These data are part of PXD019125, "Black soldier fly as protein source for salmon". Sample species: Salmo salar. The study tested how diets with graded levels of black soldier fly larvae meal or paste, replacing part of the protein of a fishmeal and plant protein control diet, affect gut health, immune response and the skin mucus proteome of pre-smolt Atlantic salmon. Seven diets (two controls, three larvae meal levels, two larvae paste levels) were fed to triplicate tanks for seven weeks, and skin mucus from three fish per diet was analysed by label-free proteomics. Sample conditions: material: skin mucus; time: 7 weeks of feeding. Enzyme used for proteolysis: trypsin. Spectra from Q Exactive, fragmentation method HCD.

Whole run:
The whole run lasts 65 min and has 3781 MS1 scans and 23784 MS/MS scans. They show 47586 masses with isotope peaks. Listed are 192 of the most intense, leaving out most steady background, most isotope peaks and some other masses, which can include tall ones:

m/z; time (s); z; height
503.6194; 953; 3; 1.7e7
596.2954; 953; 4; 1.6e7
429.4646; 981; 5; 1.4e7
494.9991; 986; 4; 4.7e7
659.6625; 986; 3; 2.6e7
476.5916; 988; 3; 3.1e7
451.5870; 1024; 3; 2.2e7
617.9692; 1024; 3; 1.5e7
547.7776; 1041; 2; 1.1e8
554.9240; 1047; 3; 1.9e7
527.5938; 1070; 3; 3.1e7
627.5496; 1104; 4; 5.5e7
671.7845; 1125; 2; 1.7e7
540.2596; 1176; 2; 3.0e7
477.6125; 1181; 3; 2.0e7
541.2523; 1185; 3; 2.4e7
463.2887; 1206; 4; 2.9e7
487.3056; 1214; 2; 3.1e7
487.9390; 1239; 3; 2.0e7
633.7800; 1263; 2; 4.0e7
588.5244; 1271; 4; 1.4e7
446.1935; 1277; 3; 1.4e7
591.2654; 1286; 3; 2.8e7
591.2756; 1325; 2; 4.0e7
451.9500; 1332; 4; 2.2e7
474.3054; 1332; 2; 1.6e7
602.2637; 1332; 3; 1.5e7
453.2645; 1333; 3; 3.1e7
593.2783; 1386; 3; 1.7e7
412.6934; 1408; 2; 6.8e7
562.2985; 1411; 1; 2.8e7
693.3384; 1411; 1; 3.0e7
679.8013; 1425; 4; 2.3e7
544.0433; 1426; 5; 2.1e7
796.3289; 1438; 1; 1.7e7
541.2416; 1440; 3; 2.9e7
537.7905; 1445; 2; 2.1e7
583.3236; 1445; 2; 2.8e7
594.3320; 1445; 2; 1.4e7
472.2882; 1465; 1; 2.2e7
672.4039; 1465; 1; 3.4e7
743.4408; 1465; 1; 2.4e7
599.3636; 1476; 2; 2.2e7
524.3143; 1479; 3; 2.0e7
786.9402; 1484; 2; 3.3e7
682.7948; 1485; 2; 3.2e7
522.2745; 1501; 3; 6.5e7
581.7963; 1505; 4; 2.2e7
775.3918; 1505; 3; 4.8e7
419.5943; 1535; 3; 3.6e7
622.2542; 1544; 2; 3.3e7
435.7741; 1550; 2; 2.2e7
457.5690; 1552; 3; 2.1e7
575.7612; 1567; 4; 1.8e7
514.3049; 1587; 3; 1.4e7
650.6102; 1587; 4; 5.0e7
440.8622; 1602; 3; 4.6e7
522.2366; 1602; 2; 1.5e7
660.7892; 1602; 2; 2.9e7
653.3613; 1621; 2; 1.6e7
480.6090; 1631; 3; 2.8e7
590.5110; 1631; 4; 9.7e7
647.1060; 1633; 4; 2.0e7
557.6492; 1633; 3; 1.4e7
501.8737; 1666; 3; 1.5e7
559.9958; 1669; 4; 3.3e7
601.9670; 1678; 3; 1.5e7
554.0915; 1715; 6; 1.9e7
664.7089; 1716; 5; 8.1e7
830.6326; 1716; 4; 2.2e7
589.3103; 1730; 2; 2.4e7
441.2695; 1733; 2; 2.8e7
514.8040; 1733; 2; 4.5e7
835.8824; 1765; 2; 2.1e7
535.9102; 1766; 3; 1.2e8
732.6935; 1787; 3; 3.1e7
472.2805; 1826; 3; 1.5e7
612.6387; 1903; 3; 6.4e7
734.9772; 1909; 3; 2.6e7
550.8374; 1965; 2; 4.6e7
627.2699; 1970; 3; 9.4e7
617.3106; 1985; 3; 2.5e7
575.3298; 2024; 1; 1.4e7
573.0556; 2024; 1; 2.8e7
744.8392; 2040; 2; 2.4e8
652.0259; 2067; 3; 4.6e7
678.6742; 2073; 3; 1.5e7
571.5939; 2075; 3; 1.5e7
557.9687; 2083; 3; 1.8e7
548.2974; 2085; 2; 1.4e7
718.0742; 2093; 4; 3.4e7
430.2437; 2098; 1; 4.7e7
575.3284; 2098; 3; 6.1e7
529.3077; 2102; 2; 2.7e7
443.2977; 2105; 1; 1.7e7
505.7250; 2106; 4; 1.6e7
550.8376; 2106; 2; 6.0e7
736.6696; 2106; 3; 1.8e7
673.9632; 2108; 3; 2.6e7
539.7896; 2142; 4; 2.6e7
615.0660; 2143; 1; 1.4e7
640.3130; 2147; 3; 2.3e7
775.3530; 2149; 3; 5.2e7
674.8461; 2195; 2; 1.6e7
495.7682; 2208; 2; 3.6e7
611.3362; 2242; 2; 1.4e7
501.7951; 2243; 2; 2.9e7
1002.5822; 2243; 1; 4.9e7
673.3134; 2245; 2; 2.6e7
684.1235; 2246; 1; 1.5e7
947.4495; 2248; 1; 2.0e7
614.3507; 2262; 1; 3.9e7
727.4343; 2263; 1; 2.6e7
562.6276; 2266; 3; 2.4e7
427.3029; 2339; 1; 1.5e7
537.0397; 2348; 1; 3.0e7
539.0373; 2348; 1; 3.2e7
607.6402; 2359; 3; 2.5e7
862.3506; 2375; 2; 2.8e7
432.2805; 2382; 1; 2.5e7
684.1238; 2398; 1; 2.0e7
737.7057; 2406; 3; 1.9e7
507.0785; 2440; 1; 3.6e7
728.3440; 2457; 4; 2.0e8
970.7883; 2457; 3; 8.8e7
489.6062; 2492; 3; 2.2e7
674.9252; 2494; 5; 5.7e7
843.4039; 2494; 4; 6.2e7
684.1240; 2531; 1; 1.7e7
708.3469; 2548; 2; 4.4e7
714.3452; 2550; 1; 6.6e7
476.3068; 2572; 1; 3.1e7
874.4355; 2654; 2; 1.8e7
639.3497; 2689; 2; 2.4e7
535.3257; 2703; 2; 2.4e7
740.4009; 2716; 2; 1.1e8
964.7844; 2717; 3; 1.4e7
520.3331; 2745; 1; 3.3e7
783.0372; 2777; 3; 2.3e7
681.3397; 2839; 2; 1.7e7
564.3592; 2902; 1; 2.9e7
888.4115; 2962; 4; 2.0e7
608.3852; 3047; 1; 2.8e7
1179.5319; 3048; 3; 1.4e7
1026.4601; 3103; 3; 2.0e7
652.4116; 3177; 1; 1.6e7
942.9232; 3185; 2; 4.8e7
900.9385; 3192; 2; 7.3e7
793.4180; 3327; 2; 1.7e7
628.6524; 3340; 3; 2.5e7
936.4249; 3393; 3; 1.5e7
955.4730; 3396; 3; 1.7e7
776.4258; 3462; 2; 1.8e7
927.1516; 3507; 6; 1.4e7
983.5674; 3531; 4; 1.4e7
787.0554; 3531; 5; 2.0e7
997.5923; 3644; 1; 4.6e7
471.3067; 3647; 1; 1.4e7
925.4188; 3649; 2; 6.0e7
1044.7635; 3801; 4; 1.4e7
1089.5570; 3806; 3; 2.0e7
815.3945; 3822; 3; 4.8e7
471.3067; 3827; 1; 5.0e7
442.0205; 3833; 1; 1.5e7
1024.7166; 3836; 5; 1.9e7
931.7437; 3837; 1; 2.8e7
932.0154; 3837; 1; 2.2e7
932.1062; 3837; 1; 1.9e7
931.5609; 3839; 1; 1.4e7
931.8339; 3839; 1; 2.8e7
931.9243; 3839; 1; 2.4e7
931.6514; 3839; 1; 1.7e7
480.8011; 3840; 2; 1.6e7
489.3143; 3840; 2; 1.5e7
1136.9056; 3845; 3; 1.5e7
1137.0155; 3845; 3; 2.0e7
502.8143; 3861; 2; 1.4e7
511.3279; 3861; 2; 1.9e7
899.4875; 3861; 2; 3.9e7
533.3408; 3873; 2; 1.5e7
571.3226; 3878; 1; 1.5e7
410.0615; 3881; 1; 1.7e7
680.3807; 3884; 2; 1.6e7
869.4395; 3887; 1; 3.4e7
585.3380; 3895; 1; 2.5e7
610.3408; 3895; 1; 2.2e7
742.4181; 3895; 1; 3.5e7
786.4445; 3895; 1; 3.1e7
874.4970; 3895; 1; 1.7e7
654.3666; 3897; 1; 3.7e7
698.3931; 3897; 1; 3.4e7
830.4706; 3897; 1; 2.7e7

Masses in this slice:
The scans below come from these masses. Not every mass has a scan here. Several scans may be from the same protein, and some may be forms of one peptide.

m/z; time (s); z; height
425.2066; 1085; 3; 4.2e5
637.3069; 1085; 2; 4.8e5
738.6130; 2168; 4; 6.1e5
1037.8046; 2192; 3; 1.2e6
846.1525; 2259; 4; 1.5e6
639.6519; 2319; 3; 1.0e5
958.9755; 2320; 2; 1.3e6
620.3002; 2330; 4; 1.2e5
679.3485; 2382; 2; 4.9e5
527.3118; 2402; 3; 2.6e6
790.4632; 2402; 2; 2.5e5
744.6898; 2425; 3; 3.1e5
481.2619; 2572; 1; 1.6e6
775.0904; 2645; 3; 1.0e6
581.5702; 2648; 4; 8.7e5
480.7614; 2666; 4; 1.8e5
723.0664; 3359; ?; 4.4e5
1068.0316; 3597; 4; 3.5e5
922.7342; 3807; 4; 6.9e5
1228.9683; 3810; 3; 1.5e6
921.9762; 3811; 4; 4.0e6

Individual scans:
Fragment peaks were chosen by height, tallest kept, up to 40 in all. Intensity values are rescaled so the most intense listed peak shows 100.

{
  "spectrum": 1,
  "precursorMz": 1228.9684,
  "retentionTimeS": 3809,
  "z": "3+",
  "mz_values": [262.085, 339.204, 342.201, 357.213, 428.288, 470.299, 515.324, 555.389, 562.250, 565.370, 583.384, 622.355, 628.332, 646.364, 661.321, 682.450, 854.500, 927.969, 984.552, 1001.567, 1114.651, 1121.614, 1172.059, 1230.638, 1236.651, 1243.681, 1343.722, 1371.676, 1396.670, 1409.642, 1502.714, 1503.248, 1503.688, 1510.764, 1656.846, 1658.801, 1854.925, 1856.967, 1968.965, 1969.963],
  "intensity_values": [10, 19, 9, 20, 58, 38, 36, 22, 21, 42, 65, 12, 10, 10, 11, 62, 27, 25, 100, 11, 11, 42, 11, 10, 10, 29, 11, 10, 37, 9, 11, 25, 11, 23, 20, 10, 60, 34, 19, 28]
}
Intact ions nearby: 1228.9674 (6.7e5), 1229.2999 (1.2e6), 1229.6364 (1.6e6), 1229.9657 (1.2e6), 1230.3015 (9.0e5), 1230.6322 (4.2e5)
Candidate: LLDKLVGDFLEVTC(+57.02)INPTFIC(+57.02)DHPQIMSPLAK [99%]
Peaks accounted for: y9 = 984.552 | b5 = 583.384 | b6 = 682.450 | y16 = 1854.925 | y4 = 428.288 | b5-H2O = 565.370 | y10 = 1121.614 | b4 = 470.299 | y12 = 1396.670 | y5 = 515.324 | b11 = 1243.681 | y17 13C = 1969.963 | b8 = 854.500 | y16(2+) = 927.969 | a5 = 555.389 | y14 = 1656.846 | internal-LDK = 357.213 | internal-PQI = 339.204 | y17 = 1968.965 | b11(2+) = 622.355 | b9 = 1001.567 | b10 = 1114.651 | y20(2+) = 1172.059 | y6 = 646.364 | y11 = 1236.651 | internal-TC(+57.02) = 262.085 | b3 = 342.201

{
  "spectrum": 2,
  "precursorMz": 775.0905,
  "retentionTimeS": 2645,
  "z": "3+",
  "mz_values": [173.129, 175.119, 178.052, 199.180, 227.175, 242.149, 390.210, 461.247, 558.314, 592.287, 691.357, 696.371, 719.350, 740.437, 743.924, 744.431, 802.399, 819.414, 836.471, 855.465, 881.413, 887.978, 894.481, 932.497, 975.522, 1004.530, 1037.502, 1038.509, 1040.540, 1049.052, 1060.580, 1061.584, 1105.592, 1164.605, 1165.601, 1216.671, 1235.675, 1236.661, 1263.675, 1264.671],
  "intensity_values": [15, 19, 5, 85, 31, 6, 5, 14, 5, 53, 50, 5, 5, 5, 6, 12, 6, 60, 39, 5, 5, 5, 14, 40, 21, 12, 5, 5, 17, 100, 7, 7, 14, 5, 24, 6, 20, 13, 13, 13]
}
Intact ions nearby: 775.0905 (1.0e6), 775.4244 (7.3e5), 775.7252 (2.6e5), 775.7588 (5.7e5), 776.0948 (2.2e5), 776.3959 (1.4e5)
Candidate: LIFYDLRGEGVKLQVMATNR [99%]
Peaks accounted for: y18(2+) = 1049.052 | a2 = 199.180 | y7 = 819.414 | y5 = 592.287 | y6 = 691.357 | y8 = 932.497 | y15(2+) = 836.471 | b2 = 227.175 | y17(2+) = 975.522 | a11 = 1235.675 | y1 = 175.119 | y18-NH3(2+) = 1040.540 | y19(2+) = 1105.592 | y4 = 461.247 | b11 = 1263.675 | b11 13C = 1264.671 | internal-LQ = 242.149 | b13-H2O(2+) = 743.924 | b10 = 1164.605 | y3 = 390.210

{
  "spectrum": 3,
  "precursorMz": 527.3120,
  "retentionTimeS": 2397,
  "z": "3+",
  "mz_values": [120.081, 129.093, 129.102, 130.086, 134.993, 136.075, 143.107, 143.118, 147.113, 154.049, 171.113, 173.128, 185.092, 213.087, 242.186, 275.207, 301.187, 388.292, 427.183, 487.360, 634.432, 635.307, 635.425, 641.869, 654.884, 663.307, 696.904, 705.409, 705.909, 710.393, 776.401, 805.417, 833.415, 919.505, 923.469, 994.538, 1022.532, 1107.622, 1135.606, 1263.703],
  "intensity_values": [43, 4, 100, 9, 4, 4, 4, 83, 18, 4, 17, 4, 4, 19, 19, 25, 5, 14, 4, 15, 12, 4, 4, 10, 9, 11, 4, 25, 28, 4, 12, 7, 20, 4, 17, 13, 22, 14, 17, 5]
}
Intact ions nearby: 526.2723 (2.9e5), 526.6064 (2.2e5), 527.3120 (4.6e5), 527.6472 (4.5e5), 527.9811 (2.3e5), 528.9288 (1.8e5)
Candidate: GLTERFELFVLKK [99%]
Peaks accounted for: y1-H2O = 129.102 | a2 = 143.118 | imm. F = 120.081 | y11(2+) 13C = 705.909 | y2 = 275.207 | y11(2+) = 705.409 | b7 = 833.415 | internal-LK = 242.186 | y1 = 147.113 | b2 = 171.113 | y4 = 487.360 | y3 = 388.292 | y5 = 634.432 | y1-NH3 = 130.086 | y10(2+) = 654.884 | a7 = 805.417 | y11-NH3(2+) = 696.904

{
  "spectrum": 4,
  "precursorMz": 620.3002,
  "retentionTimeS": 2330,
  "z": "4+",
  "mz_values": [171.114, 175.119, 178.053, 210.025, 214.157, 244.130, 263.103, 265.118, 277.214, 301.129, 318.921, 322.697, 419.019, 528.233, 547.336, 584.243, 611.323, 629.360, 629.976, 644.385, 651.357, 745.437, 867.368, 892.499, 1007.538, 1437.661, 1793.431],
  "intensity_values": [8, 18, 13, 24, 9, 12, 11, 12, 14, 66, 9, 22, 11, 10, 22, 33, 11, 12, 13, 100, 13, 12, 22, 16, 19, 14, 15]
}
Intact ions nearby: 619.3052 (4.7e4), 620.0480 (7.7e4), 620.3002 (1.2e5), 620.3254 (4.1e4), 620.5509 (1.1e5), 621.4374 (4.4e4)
Candidate: YHPEGPEGPTYEIDFTPPFKR via the M+1 peak [90%]
Peaks accounted for: y5 = 644.385 | b2 = 301.129 | b5 = 584.243 | y5(2+) = 322.697 | b8 = 867.368 | y4 = 547.336 | y8 = 1007.538 | y1 = 175.119 | y7 = 892.499 | y6 = 745.437 | internal-TY = 265.118 | internal-DF = 263.103

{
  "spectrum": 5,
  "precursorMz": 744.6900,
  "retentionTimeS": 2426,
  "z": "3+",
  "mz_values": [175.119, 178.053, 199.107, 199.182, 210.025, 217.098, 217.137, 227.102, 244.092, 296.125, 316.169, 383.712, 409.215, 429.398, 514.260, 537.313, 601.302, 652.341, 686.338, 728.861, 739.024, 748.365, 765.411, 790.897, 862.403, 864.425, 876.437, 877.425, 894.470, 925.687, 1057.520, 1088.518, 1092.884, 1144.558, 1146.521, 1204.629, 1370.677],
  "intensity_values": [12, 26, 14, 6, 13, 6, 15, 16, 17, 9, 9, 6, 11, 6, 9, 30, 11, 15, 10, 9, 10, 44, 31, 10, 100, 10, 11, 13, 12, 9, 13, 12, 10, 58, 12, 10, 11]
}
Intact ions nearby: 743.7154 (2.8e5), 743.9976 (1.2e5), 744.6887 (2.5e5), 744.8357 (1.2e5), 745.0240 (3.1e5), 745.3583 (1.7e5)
Candidate: (+42.01)-SVRESFNPESYELDKSFR [99%]
Peaks accounted for: b7 = 862.403 | y9 = 1144.558 | b6 = 748.365 | y6 = 765.411 | y4 = 537.313 | internal-PE = 227.102 | y5 = 652.341 | internal-PE-CO = 199.107 | y7-NH3 = 877.425 | y8 = 1057.520 | y7 = 894.470 | y1 = 175.119 | b9 = 1088.518 | b5 = 601.302 | y11 = 1370.677 | y3 = 409.215 | precursor-NH3(3+) = 739.024 | b4 = 514.260

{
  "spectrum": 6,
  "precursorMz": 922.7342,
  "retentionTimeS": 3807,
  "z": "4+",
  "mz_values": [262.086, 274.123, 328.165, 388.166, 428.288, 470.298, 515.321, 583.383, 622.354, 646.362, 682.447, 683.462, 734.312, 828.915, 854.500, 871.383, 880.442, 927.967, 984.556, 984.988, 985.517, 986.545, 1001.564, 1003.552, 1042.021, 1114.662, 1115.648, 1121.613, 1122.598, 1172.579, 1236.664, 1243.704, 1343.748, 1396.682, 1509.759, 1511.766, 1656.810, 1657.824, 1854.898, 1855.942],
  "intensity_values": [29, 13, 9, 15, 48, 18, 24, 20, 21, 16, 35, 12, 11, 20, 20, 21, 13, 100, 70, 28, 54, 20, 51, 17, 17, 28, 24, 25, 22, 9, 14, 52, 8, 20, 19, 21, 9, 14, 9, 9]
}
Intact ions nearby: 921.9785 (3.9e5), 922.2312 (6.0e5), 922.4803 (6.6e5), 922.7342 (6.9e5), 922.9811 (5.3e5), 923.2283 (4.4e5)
Candidate: LLDKLVGDFLEVTC(+57.02)INPTFIC(+57.02)DHPQIMSPLAK via the M+3 peak [80%] or LLDKLVGDFLEVTC(+57.02)IN(+0.98)PTFIC(+57.02)DHPQIMSPLAK via the M+2 peak [5%]
Peaks accounted for (first sequence): y16(2+) = 927.967 | y9 = 984.556 | b11 = 1243.704 | b9 = 1001.564 | y4 = 428.288 | b6 = 682.447 | internal-TC(+57.02) = 262.086 | b10 = 1114.662 | y17(2+) = 984.988 | y10 = 1121.613 | y5 = 515.321 | b26-NH3(2+) = 1511.766 | b11(2+) = 622.354 | y14(2+) = 828.915 | y12 = 1396.682 | b8 = 854.500 | b5 = 583.383 | y13 = 1509.759 | b4 = 470.298 | y6 = 646.362 | internal-C(+57.02)IN = 388.166 | y14 13C = 1657.824 | internal-C(+57.02)I = 274.123 | y16 = 1854.898 | y14 = 1656.810

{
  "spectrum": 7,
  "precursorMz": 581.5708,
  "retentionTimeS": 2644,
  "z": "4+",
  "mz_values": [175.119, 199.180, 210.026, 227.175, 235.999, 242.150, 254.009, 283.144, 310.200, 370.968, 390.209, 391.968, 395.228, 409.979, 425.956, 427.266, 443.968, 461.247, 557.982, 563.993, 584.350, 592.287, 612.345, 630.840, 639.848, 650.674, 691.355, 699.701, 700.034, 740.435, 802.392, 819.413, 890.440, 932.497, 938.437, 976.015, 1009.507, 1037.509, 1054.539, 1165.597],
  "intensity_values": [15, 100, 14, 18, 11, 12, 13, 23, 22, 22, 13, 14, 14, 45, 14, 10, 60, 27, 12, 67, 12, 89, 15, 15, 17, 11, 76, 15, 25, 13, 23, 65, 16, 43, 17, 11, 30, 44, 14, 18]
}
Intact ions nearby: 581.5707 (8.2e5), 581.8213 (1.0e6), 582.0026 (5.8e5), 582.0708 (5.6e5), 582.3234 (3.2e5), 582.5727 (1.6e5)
The same neutral mass as scan 2, in a different charge state and at about the same time. The peaks in common include that scan's b2, y1, y3, y4, y5, y6, y7 and y8.
Candidate: LIFYDLRGEGVKLQVMATNR [99%]
Peaks accounted for: a2 = 199.180 | y5 = 592.287 | y6 = 691.355 | y7 = 819.413 | y8 = 932.497 | y4 = 461.247 | y18(3+) 13C = 700.034 | y7-NH3 = 802.392 | b2 = 227.175 | y1 = 175.119 | y18(3+) = 699.701 | y3 = 390.209 | y15(3+) = 557.982 | internal-LQ = 242.150 | y17(3+) = 650.674

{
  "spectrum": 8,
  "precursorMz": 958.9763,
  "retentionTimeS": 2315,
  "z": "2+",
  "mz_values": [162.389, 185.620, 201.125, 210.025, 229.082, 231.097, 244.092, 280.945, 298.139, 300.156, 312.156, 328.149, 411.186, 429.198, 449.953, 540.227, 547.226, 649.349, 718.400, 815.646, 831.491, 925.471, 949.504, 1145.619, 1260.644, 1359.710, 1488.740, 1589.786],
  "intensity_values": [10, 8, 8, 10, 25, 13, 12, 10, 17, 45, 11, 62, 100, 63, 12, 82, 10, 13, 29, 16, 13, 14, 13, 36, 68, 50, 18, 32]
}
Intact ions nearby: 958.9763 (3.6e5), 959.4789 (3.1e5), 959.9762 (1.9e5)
Candidate: (+42.01)-ADVTEVDANELSKNELK [99%]
Peaks accounted for: b4-H2O = 411.186 | b5-H2O = 540.227 | y11 = 1260.644 | b4 = 429.198 | b3 = 328.149 | y12 = 1359.710 | a3 = 300.156 | y10 = 1145.619 | y14 = 1589.786 | y6 = 718.400 | b2 = 229.082 | y13 = 1488.740 | y7 = 831.491 | internal-TE = 231.097 | internal-NE = 244.092 | internal-VT = 201.125

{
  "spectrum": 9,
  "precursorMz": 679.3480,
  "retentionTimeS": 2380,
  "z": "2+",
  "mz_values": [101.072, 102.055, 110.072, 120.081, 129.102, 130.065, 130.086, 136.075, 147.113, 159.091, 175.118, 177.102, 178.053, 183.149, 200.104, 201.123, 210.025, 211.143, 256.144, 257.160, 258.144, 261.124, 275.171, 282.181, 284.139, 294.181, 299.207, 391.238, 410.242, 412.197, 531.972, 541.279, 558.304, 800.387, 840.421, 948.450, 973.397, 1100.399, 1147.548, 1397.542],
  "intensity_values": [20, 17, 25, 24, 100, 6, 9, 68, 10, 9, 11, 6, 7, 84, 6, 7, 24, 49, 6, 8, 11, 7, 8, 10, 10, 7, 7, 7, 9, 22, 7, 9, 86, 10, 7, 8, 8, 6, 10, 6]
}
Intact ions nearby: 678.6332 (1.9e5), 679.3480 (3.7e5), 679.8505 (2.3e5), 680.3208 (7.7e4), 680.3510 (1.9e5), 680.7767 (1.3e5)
Candidate: PLAQFGADPWQK [99%]
Peaks accounted for: y1-H2O = 129.102 | y4 = 558.304 | a2 = 183.149 | b2 = 211.143 | imm. F = 120.081 | internal-PWQ = 412.197 | imm. Q = 101.072 | y2-NH3 = 258.144 | y1 = 147.113 | internal-PW = 284.139 | b3 = 282.181 | b8 = 800.387 | y10 = 1147.548 | b4 = 410.242 | y4-NH3 = 541.279 | imm. W = 159.091 | y1-NH3 = 130.086 | y2 = 275.171 | y8 = 948.450 | y2-H2O = 257.160 | internal-PW-CO = 256.144 | internal-AQ = 200.104

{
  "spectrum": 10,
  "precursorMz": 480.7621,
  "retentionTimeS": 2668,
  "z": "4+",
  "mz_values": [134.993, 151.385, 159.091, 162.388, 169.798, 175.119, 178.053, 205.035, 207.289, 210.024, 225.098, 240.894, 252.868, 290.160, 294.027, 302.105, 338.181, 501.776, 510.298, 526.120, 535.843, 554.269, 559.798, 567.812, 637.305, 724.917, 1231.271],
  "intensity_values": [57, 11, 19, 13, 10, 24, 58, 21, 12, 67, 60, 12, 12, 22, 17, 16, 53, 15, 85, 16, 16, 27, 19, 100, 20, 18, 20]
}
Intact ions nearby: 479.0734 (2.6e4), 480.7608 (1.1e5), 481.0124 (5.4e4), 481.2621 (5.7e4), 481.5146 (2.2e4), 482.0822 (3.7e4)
Candidate: HSLFSTIDWNKLFRR [90%]
Peaks accounted for: y8(2+) = 567.812 | y7(2+) = 510.298 | b2 = 225.098 | b3 = 338.181 | b5-H2O = 554.269 | y1 = 175.119 | imm. W = 159.091

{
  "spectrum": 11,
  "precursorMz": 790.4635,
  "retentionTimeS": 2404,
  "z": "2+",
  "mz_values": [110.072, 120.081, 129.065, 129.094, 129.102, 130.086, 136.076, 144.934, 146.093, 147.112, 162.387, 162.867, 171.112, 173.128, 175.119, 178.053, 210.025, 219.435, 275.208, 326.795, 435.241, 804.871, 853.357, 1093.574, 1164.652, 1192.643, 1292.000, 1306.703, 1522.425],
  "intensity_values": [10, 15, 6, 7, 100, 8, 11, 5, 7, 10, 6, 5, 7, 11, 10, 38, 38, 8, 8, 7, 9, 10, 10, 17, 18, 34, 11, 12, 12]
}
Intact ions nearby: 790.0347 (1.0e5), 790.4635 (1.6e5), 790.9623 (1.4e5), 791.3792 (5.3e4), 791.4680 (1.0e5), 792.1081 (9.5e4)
Same neutral mass as scan 3, in a different charge state and at about the same time. The peaks in common include scan 3's b2, y1 and y2.
Candidate: GLTERFELFVLKK [90%]
Peaks accounted for: y1-H2O = 129.102 | b10 = 1192.643 | b9 = 1093.574 | imm. F = 120.081 | y1 = 147.112 | y2 = 275.208 | y1-NH3 = 130.086 | b2 = 171.112

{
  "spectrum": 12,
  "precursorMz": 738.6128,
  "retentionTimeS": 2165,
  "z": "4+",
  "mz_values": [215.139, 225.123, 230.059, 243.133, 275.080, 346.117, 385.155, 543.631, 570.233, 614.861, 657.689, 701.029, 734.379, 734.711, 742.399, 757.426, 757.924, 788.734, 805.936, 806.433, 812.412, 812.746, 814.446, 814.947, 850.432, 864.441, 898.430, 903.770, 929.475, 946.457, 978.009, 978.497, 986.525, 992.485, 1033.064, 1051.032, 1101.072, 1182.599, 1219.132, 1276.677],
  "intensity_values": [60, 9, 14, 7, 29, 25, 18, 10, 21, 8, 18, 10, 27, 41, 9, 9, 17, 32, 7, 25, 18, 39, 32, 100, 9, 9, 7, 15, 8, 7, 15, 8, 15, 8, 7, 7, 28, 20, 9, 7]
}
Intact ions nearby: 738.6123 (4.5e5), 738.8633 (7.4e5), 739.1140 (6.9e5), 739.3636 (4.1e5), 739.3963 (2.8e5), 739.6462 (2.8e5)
Candidate: EIC(+57.02)NAYTELNDPVRQRELFEQQAK [90%]
Peaks accounted for: y13(2+) = 814.947 | a2 = 215.139 | y18(3+) 13C = 734.711 | y20(3+) 13C = 812.746 | y19(3+) = 788.734 | internal-C(+57.02)N = 275.080 | y18(2+) = 1101.072 | y18(3+) = 734.379 | y13-NH3(2+) = 806.433 | internal-C(+57.02)NA = 346.117 | b5-H2O = 570.233 | y19(2+) = 1182.599 | y20(3+) = 812.412 | b3-H2O = 385.155 | y16(3+) = 657.689 | y22(3+) = 903.770 | y13(3+) = 543.631 | y21(3+) = 850.432 | y12-H2O(2+) = 757.426 | b2-H2O = 225.123 | y8 = 992.485 | y15(2+) = 929.475 | y10 = 1276.677 | y13-H2O(2+) = 805.936 | b2 = 243.133

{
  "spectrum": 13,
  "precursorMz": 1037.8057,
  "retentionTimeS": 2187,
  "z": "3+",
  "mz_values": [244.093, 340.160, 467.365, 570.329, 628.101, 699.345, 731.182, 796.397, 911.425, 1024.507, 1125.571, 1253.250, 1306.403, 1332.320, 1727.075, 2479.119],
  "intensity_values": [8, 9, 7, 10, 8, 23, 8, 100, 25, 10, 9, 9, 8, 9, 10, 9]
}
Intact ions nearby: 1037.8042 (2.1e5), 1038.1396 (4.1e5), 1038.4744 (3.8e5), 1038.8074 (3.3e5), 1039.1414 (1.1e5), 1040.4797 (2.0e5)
Candidate: VKDQVEQQETNDQADEETLDPNQYFK [60%]
Peaks accounted for: y6 = 796.397 | y7 = 911.425 | y5 = 699.345 | y8 = 1024.507 | b5 = 570.329 | internal-PNQ = 340.160 | internal-DQ = 244.093

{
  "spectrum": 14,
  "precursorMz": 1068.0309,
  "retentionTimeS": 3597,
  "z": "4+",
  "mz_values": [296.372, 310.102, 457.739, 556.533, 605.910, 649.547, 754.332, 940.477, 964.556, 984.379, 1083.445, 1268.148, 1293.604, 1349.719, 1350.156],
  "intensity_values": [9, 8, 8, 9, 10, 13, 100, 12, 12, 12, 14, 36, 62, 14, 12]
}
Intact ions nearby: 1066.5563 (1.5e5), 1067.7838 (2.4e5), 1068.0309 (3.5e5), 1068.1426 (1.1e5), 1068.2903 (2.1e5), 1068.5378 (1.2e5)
Candidate: LGIGMDTC(+57.02)VIPLRHGGLSLVQTTDYIYPIVDDPYMMGR via the M+2 peak [60%]
Peaks accounted for: y6 = 754.332 | y11 = 1293.604 | b24(2+) = 1268.148 | y9 = 1083.445 | y8 = 984.379

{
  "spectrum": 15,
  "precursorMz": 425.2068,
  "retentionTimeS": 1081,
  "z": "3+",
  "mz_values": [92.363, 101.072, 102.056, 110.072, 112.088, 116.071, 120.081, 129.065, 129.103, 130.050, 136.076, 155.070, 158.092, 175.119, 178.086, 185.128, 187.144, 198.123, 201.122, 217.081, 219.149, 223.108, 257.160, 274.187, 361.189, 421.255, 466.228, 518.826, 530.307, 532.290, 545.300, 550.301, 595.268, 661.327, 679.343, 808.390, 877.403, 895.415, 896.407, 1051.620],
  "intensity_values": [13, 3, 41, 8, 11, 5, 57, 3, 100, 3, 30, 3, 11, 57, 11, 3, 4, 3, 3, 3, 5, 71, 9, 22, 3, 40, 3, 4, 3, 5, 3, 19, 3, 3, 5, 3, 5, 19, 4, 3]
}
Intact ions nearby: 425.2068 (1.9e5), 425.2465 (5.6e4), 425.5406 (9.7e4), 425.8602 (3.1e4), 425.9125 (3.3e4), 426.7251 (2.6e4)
Candidate: SYKSEEEFVR [99%]
Peaks accounted for: a2 = 223.108 | y1 = 175.119 | imm. F = 120.081 | imm. E = 102.056 | y3 = 421.255 | imm. Y = 136.076 | y2 = 274.187 | y7 = 895.415 | y4 = 550.301 | imm. R-NH3 = 112.088 | y1-NH3 = 158.092 | y2-NH3 = 257.160 | y5 = 679.343 | y4-H2O = 532.290 | y7-H2O = 877.403 | y5-H2O = 661.327 | b5 = 595.268 | y6 = 808.390 | b4 = 466.228 | internal-SE = 217.081 | b3-H2O = 361.189

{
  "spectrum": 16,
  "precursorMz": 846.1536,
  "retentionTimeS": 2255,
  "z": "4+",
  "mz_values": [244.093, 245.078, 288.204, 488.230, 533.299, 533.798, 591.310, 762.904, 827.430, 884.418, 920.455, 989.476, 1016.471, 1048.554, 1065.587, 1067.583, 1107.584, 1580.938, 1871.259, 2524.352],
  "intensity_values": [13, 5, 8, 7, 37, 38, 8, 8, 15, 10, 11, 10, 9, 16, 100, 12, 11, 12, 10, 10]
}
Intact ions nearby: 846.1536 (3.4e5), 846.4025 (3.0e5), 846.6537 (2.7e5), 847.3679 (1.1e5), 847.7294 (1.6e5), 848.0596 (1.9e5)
Candidate: VKDQVEQQETNDQADEETLDPNQYFKIR via the M+1 peak [60%]
Peaks accounted for: y8 = 1065.587 | y8(2+) 13C = 533.798 | y8(2+) = 533.299 | y8-NH3 = 1048.554 | b7 = 827.430 | internal-DQ = 244.093 | y2 = 288.204 | internal-DE = 245.078

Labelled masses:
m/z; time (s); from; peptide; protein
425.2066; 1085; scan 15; SYKSEEEFVR; Lysine--tRNA ligase (A0ABM3E1P1)
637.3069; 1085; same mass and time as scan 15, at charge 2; SYKSEEEFVR; Lysine--tRNA ligase (A0ABM3E1P1)
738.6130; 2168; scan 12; EIC(+57.02)NAYTELNDPVRQRELFEQQAK; Lysine--tRNA ligase (A0ABM3E1P1)
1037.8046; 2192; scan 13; VKDQVEQQETNDQADEETLDPNQYFK (uncertain); Lysine--tRNA ligase (A0ABM3E1P1), if the peptide is right
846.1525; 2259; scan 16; VKDQVEQQETNDQADEETLDPNQYFKIR via the M+1 peak (uncertain); Lysine--tRNA ligase (A0ABM3E1P1), if the peptide is right
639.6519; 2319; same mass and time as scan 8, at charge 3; (+42.01)-ADVTEVDANELSKNELK; Lysine--tRNA ligase (A0ABM3E1P1)
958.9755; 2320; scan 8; (+42.01)-ADVTEVDANELSKNELK; Lysine--tRNA ligase (A0ABM3E1P1)
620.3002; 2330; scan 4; YHPEGPEGPTYEIDFTPPFKR via the M+1 peak; Lysine--tRNA ligase (A0ABM3E1P1)
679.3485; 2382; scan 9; PLAQFGADPWQK; Ribosomal protein S6 kinase (A0ABM3CHM3)
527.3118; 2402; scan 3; GLTERFELFVLKK; Lysine--tRNA ligase (A0ABM3E1P1)
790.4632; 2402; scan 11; GLTERFELFVLKK; Lysine--tRNA ligase (A0ABM3E1P1)
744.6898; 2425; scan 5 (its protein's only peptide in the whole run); (+42.01)-SVRESFNPESYELDKSFR; SPS1 (rests on one peptide)
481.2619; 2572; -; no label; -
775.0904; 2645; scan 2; LIFYDLRGEGVKLQVMATNR; Lysine--tRNA ligase (A0ABM3E1P1)
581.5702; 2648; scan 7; LIFYDLRGEGVKLQVMATNR; Lysine--tRNA ligase (A0ABM3E1P1)
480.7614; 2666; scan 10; HSLFSTIDWNKLFRR; Ribosomal protein S6 kinase (A0ABM3CHM3)
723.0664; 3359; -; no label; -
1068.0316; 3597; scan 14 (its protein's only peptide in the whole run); LGIGMDTC(+57.02)VIPLRHGGLSLVQTTDYIYPIVDDPYMMGR via the M+2 peak (uncertain); SPS1, if the peptide is right (rests on one peptide)
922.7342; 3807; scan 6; LLDKLVGDFLEVTC(+57.02)INPTFIC(+57.02)DHPQIMSPLAK via the M+3 peak (uncertain); Lysine--tRNA ligase (A0ABM3E1P1)
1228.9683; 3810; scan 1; LLDKLVGDFLEVTC(+57.02)INPTFIC(+57.02)DHPQIMSPLAK; Lysine--tRNA ligase (A0ABM3E1P1)
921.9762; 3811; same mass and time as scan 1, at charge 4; LLDKLVGDFLEVTC(+57.02)INPTFIC(+57.02)DHPQIMSPLAK; Lysine--tRNA ligase (A0ABM3E1P1)

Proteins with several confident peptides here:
- Scans 1, 2, 3, 4, 6, 7, 8, 11, 12 and 15: 7 peptides of Lysine--tRNA ligase (LOC106587184, A0ABM3E1P1). These scans cover residues 2-18, 123-152, 354-374, 424-455 and 462-498 of its 570 residues. Scans 13 and 16 may belong here too.
- Scans 9 and 10: 2 peptides of Ribosomal protein S6 kinase (LOC106563584, A0ABM3CHM3). These scans cover residues 2-13 and 322-336 of its 738 residues.